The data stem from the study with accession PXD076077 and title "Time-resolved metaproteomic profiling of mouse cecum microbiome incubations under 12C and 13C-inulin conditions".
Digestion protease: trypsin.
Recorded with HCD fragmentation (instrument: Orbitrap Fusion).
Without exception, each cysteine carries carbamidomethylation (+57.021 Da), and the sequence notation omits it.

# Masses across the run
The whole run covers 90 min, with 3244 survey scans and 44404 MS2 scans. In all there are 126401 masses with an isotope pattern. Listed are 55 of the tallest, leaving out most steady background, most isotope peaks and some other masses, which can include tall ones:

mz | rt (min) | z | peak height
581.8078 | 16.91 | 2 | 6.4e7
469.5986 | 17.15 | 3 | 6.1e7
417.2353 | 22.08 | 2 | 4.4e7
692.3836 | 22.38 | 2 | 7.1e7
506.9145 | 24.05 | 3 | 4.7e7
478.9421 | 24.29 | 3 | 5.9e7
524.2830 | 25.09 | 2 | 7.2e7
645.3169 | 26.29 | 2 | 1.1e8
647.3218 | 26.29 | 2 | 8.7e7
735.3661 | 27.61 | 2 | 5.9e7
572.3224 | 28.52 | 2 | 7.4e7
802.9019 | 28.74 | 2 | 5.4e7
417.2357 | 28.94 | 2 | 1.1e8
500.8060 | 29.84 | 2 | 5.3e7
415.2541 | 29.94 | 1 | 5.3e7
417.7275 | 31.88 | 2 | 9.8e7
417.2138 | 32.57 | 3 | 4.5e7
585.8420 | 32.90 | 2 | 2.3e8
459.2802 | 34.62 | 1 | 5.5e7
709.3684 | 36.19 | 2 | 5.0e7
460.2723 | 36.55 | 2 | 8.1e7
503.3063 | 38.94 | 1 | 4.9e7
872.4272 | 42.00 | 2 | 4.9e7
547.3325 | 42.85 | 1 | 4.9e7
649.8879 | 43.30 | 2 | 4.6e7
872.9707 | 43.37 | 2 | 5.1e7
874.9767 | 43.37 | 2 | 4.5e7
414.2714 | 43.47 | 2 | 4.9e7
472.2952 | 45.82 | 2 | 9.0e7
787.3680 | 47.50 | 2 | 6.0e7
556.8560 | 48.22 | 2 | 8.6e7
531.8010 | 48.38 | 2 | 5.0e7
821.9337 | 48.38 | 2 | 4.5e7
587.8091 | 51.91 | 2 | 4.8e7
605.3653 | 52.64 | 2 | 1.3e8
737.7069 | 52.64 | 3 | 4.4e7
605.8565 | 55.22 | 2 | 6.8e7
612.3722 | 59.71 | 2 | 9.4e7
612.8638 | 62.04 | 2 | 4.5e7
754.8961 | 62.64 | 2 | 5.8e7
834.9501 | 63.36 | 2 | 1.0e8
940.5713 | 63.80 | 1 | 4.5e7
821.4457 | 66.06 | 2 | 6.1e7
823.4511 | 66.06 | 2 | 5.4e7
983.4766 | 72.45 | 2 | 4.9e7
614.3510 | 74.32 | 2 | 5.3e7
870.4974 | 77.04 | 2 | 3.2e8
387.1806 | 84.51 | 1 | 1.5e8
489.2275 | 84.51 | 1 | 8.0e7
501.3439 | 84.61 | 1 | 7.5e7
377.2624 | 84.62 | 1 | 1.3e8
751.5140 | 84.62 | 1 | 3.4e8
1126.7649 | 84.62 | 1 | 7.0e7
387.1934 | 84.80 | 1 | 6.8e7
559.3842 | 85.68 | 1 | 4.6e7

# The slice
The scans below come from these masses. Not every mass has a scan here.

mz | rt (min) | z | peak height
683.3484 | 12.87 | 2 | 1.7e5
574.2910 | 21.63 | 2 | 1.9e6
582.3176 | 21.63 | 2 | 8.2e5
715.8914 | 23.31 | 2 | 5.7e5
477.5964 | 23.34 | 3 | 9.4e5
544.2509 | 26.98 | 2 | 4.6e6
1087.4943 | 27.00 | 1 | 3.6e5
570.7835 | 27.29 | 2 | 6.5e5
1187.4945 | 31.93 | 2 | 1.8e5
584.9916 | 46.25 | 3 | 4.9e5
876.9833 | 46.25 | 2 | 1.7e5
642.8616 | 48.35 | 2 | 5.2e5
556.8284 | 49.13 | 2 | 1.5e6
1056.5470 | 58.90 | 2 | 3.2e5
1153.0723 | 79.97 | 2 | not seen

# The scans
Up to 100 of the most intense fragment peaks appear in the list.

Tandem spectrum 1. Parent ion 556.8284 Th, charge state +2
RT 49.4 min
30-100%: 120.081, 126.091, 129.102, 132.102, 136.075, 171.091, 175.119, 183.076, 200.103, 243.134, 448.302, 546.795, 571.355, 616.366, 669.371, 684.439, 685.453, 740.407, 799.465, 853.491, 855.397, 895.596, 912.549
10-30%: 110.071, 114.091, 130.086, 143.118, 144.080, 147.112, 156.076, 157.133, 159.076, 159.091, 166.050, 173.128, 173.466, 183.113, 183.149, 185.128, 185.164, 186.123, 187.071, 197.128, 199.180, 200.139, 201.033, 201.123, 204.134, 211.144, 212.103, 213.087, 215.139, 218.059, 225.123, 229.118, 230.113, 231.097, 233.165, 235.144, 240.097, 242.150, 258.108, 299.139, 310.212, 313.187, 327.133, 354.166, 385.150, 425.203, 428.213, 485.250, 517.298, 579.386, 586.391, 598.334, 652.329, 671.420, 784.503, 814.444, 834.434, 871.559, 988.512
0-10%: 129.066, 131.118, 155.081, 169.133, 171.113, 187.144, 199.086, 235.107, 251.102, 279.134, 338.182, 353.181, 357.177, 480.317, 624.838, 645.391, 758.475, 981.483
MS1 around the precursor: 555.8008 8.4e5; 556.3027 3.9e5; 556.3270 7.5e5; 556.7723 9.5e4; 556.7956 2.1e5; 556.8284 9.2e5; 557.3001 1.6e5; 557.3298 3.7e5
Putative peptide: GCPLVAVVIGK [fairly confident]
Annotation:
129.102	y(1)-H2O+
130.086	y(1)-NH3+
147.112	y(1)+
186.123	y(2)-H2O+
204.134	y(2)+
218.059	b(2)+
448.302	y(9)++
586.391	y(6)+
685.453	y(7)+
895.596	y(9)+
Looks chimeric with: AQLDIPSIVR [z=2] - y(1)+ 175.119, b(2)+ 200.103, b(3)+ 313.187, b(4)+ 428.213, y(5)+ 571.355, y(6)+ 684.439, y(7)+ 799.465, y(8)+ 912.549

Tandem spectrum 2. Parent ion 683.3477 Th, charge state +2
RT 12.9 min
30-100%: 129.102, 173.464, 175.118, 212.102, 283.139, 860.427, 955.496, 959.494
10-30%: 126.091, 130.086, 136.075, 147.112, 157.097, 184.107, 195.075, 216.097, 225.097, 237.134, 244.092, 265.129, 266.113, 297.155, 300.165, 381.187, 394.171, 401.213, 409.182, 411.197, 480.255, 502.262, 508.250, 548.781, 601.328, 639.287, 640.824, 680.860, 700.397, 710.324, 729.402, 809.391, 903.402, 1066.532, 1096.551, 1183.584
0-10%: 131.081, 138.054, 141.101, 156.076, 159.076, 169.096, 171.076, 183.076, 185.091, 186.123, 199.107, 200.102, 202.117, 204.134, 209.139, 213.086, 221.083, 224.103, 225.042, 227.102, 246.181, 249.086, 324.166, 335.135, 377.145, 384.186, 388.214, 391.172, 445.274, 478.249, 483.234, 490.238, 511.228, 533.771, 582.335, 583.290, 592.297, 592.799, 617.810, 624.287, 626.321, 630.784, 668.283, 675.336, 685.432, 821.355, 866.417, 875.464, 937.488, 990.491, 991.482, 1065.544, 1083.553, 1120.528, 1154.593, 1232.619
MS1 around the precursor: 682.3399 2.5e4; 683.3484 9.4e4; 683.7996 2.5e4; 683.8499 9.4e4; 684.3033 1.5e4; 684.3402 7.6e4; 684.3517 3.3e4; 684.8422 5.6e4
Putative peptide: NPAQPEFHQAVK [confident]
Annotation:
129.102	y(1)-H2O+
130.086	y(1)-NH3+
147.112	y(1)+
184.107	a(2)+
195.075	b(2)-NH3+
212.102	b(2)+
246.181	y(2)+
265.129	b(3)-H2O+
266.113	b(3)-NH3+
283.139	b(3)+
297.155	int(PAQ)
394.171	b(4)-NH3+
411.197	b(4)+
445.274	y(4)+
478.249	y(8)++
480.255	a(5)+
490.238	b(5)-H2O+
508.250	b(5)+
511.228	int(PEFH)
533.771	y(9)-NH3++
582.335	y(5)+
617.810	y(11)-NH3++
626.321	y(11)++
639.287	int(PEFHQ)
710.324	int(PEFHQA)
729.402	y(6)+
903.402	b(8)-H2O+
937.488	y(8)-H2O+
955.496	y(8)+
1065.544	y(9)-H2O+
1066.532	y(9)-NH3+
1083.553	y(9)+
1154.593	y(10)+

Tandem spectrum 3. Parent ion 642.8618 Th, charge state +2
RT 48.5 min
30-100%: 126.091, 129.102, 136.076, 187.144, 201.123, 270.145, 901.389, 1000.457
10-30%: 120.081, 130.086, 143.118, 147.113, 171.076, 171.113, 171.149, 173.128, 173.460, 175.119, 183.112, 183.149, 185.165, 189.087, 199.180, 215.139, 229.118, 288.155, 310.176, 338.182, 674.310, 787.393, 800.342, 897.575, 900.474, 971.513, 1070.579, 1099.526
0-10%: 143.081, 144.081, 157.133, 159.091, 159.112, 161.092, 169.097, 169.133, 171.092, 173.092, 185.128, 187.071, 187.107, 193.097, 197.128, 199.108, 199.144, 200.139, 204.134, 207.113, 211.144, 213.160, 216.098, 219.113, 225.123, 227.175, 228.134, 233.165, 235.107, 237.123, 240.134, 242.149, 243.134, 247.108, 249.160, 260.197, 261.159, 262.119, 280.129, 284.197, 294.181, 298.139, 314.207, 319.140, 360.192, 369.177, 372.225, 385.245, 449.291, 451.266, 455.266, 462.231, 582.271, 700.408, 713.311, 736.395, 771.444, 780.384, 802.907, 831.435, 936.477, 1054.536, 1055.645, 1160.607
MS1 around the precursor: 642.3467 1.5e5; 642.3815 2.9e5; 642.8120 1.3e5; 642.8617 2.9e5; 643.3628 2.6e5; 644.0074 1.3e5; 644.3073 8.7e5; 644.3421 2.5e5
Putative peptide: TIVAILPDTGER [tentative]; or TIVALLPDTGER [tentative]
Annotation, assuming the first:
175.119	y(1)+
187.144	a(2)+
197.128	b(2)-H2O+
215.139	b(2)+
314.207	b(3)+
385.245	b(4)+
462.231	y(4)+
674.310	y(6)+
787.393	y(7)+
900.474	y(8)+
971.513	y(9)+
1070.579	y(10)+

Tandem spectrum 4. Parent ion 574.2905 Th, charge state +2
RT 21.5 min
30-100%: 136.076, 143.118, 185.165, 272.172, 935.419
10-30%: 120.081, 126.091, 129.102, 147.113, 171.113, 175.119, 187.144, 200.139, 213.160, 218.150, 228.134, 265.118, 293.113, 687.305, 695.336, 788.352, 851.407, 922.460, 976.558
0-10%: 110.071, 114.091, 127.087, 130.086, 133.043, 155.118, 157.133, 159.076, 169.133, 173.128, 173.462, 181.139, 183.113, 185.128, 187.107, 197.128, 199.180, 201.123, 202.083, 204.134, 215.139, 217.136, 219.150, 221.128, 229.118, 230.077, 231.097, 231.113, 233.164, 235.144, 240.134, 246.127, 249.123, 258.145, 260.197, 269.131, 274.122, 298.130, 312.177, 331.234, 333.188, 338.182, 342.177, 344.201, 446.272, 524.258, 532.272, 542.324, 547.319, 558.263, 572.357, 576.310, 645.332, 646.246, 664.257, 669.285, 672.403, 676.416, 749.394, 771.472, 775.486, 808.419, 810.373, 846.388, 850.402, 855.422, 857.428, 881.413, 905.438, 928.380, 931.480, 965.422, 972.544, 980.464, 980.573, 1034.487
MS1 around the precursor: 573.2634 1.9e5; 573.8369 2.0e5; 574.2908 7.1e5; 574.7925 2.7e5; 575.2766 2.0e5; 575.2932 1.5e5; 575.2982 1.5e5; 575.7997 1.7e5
Putative peptide: IVFTEGNDPR [confident]
Annotation:
120.081	imm. F
175.119	y(1)+
185.165	a(2)+
213.160	b(2)+
272.172	y(2)+
558.263	y(5)+
687.305	y(6)+
788.352	y(7)+
935.419	y(8)+
1034.487	y(9)+

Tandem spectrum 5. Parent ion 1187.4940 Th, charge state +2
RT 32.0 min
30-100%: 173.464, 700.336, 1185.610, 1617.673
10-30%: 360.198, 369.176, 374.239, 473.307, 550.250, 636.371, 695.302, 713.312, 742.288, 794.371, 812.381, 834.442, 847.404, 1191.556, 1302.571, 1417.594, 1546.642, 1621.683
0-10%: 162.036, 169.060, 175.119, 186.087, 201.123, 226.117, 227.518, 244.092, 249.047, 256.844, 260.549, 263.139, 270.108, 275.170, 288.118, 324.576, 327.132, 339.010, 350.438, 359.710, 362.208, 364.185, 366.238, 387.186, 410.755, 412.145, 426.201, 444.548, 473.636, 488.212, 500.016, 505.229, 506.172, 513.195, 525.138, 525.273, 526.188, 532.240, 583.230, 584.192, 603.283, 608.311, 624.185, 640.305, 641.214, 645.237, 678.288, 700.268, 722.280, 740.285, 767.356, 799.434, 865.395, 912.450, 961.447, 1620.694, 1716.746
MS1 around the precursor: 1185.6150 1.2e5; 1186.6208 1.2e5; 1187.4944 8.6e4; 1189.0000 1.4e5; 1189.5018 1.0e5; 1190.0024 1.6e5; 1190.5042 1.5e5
Putative peptide: GQENNDVAEDDPENFPGGENAR [confident]
Annotation:
169.060	b(2)-NH3+
175.119	y(1)+
186.087	b(2)+
244.092	int(GGE)
360.198	y(3)+
412.145	b(4)-NH3+
488.212	int(PENF)
526.188	b(5)-NH3+
603.283	y(6)+
641.214	b(6)-NH3+
700.336	y(7)+
740.285	b(7)-NH3+
847.404	y(8)+
961.447	y(9)+
1302.571	y(12)+
1417.594	y(13)+
1546.642	y(14)+
1617.673	y(15)+
1716.746	y(16)+

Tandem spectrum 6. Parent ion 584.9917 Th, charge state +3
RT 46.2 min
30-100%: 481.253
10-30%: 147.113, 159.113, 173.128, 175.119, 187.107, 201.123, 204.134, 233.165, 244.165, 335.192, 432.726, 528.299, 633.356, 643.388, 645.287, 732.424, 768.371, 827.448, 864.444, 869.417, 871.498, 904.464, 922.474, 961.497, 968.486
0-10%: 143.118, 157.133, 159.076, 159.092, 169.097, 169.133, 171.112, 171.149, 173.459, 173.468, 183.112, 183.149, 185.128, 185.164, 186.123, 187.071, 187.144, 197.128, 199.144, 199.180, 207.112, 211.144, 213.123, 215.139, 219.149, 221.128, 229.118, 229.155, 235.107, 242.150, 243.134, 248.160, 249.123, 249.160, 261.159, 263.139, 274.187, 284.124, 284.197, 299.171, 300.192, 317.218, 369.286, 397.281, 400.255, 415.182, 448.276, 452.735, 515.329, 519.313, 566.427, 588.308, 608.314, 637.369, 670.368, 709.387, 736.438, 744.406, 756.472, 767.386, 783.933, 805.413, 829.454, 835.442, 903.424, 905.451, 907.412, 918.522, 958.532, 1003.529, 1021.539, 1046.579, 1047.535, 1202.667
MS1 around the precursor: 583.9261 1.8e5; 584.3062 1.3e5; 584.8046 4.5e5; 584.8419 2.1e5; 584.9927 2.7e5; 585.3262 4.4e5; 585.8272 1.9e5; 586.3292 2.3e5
Putative peptide: VSGGLHGVGASVVNALSTK [confident]
Annotation:
147.113	y(1)+
159.113	a(2)+
169.097	b(2)-H2O+
187.107	b(2)+
248.160	y(2)+
299.171	int(NAL)
335.192	y(3)+
448.276	y(4)+
452.735	b(11)-H2O++
519.313	y(5)+
608.314	b(7)+
633.356	y(6)+
670.368	y(14)++
732.424	y(7)+
744.406	b(17)-H2O++
783.933	y(17)++
827.448	y(18)++
835.442	b(10)+
904.464	b(11)-H2O+
918.522	y(9)+
922.474	b(11)+
1003.529	b(12)-H2O+
1021.539	b(12)+
1046.579	y(11)+
1202.667	y(13)+

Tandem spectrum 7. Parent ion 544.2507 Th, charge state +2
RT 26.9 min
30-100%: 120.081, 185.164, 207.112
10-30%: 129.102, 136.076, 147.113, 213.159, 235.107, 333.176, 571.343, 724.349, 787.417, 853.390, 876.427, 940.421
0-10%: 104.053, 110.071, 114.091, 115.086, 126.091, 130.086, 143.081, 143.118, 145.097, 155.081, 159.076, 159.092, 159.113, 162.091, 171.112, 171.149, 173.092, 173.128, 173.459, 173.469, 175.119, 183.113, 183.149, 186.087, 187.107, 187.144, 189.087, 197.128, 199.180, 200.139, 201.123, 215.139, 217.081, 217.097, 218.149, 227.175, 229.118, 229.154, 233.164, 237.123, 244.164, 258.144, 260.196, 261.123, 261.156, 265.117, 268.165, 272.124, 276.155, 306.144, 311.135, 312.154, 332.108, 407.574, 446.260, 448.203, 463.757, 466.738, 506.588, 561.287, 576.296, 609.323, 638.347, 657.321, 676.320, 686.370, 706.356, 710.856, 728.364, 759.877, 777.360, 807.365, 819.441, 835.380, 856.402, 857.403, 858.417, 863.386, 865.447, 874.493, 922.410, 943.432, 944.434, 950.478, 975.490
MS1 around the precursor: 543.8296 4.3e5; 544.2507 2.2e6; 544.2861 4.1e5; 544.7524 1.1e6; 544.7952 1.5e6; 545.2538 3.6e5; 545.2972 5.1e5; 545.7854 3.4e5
Putative peptide: FSEDYLGEK [confident]
Annotation:
120.081	imm. F
129.102	y(1)-H2O+
130.086	y(1)-NH3+
136.076	imm. Y
143.118	int(LG-CO)
147.113	y(1)+
171.112	int(LG)
189.087	int(SE-CO)
207.112	a(2)+
217.081	int(SE)
217.097	b(2)-H2O+
235.107	b(2)+
258.144	y(2)-H2O+
276.155	y(2)+
332.108	int(SED)
333.176	y(3)+
446.260	y(4)+
609.323	y(5)+
724.349	y(6)+
835.380	y(7)-H2O+
853.390	y(7)+
922.410	y(8)-H2O+
940.421	y(8)+
Looks chimeric with: IVVTDIDDAK [z=2] - b(2)+ 213.159, y(2)+ 218.149, y(4)+ 448.203, y(5)+ 561.287, y(7)+ 777.360, y(8)+ 876.427, y(9)+ 975.490

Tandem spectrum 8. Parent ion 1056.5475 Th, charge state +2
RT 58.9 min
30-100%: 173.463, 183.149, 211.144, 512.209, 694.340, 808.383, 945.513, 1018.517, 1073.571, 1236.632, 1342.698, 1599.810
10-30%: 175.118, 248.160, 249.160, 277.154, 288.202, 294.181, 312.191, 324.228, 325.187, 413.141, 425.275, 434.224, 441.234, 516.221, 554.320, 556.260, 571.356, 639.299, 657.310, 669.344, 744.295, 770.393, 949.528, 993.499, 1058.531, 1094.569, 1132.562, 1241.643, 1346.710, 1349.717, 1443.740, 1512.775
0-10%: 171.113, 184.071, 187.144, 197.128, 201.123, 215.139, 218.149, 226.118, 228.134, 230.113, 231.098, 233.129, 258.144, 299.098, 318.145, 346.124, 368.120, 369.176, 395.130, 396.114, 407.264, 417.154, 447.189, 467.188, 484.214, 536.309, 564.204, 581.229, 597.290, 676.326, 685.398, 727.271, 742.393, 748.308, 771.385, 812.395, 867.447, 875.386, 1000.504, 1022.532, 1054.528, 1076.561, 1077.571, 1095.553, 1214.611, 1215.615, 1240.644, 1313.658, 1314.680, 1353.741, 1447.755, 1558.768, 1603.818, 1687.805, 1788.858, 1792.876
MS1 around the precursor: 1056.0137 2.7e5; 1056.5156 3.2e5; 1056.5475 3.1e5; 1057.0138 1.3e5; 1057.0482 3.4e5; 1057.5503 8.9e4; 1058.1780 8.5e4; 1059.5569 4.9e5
Putative peptide: LPITEDTPLNPINPYGETK [confident]
Annotation:
183.149	a(2)+
211.144	b(2)+
248.160	y(2)+
294.181	int(PIT-H2O)
312.191	int(PIT)
318.145	int(PYG)
324.228	b(3)+
325.187	int(PLN)
346.124	int(TED)
407.264	b(4)-H2O+
425.275	b(4)+
434.224	y(4)+
441.234	int(PITE)
447.189	int(PYGE)
536.309	b(5)-H2O+
554.320	b(5)+
556.260	int(PITED)
597.290	y(5)+
657.310	int(PITEDT)
669.344	b(6)+
676.326	y(6)-H2O+
694.340	y(6)+
742.393	a(7)+
770.393	b(7)+
808.383	y(7)+
867.447	b(8)+
1000.504	y(9)-H2O+
1018.517	y(9)+
1076.561	b(10)-H2O+
1094.569	b(10)+
1132.562	y(10)+
1342.698	y(12)+
1443.740	y(13)+
1558.768	y(14)+
1687.805	y(15)+
1788.858	y(16)+

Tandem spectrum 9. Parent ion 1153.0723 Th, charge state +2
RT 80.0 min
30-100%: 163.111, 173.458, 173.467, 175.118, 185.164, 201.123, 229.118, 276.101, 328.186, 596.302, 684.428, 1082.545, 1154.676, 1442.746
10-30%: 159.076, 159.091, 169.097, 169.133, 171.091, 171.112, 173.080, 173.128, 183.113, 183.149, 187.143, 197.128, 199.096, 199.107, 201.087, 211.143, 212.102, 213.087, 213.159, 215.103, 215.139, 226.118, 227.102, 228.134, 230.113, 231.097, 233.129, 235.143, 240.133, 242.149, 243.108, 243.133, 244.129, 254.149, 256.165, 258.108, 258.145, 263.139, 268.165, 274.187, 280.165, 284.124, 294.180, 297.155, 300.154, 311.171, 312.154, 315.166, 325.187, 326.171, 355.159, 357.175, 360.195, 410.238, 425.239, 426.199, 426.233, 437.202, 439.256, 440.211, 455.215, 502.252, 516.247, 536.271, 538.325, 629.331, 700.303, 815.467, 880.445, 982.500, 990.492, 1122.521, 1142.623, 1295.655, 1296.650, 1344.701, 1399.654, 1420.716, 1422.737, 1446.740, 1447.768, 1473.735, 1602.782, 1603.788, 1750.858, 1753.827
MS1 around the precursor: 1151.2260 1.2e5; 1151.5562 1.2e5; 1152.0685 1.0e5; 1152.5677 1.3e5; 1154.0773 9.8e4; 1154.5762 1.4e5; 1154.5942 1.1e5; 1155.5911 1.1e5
Putative peptide: EPVEVFEEAMNNVMPVLEVK as its M+2 isotope [fairly confident]
Annotation:
199.107	a(2)+
227.102	b(2)+
326.171	b(3)+
437.202	b(4)-H2O+
455.215	b(4)+
536.271	b(5)-H2O+
684.428	y(6)+
815.467	y(7)+
1142.623	y(10)+
1344.701	y(12)+
1473.735	y(13)+
1602.782	y(14)+
1603.788	y(14)+ isotope

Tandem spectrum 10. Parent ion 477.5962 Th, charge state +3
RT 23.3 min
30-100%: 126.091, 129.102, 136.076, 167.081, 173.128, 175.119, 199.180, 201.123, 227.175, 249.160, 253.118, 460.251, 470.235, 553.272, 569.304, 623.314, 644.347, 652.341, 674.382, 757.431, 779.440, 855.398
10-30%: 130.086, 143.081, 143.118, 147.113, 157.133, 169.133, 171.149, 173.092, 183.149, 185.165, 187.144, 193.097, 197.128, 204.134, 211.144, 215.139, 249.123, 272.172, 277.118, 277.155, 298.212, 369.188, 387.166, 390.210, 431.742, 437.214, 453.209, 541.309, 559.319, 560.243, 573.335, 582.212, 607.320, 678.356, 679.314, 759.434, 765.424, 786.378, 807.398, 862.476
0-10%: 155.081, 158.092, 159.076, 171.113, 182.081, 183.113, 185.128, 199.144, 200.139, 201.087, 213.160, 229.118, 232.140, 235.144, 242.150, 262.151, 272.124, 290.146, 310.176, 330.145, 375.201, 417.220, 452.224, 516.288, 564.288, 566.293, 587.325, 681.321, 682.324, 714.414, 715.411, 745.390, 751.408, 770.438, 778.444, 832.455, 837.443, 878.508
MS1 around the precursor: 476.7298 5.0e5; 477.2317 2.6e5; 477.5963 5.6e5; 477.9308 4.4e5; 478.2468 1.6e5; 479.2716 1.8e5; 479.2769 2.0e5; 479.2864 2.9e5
Putative peptide: RPDTVPLVYQSR [confident]
Annotation:
136.076	imm. Y
158.092	y(1)-NH3+
175.119	y(1)+
262.151	y(2)+
369.188	b(3)+
390.210	y(3)+
431.742	y(7)++
452.224	b(4)-H2O+
453.209	b(4)-NH3+
470.235	b(4)+
541.309	a(5)+
553.272	y(4)+
569.304	b(5)+
652.341	y(5)+
765.424	y(6)+
779.440	b(7)+
862.476	y(7)+
878.508	b(8)+

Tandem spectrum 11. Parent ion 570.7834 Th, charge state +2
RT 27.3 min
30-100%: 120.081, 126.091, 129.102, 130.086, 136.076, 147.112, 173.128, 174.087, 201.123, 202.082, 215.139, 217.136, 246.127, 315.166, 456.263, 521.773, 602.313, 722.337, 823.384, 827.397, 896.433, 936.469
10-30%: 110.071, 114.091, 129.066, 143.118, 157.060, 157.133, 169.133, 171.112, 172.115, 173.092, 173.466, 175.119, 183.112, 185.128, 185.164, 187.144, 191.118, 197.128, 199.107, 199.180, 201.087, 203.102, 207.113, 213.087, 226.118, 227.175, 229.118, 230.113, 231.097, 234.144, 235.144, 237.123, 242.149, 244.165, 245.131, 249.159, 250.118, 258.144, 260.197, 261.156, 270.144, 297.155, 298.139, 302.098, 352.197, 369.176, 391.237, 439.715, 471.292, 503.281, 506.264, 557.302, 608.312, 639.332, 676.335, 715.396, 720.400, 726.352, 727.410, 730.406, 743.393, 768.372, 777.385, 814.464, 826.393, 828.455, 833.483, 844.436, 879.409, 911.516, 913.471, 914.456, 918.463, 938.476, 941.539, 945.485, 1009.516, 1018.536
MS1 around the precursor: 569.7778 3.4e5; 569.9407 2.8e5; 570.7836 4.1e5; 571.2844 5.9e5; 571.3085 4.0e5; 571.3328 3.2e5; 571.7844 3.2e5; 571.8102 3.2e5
Putative peptide: NSLTGLSM(ox)GGGK as its M+3 isotope [tentative]
Annotation:
129.102	y(1)-H2O+
130.086	y(1)-NH3+
147.112	y(1)+
174.087	a(2)+
202.082	b(2)+
261.156	y(3)+
297.155	b(3)-H2O+
298.139	b(3)-NH3+
315.166	b(3)+
722.337	y(8)+
823.384	y(9)+
918.463	y(10)-H2O+
936.469	y(10)+

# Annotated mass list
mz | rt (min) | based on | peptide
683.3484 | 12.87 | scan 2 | NPAQPEFHQAVK
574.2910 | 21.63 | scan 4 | IVFTEGNDPR
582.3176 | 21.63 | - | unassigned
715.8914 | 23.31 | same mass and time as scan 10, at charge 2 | RPDTVPLVYQSR
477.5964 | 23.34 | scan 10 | RPDTVPLVYQSR
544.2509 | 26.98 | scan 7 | FSEDYLGEK
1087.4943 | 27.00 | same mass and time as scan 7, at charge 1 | FSEDYLGEK
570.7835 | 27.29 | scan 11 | NSLTGLSM(ox)GGGK as its M+3 isotope (only a guess)
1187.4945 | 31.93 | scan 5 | GQENNDVAEDDPENFPGGENAR
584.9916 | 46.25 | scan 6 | VSGGLHGVGASVVNALSTK
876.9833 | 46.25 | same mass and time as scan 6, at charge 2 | VSGGLHGVGASVVNALSTK
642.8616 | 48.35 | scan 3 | TIVAILPDTGER (I or L uncertain)
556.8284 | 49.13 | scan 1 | GCPLVAVVIGK
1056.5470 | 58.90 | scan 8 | LPITEDTPLNPINPYGETK
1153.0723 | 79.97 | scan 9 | EPVEVFEEAMNNVMPVLEVK as its M+2 isotope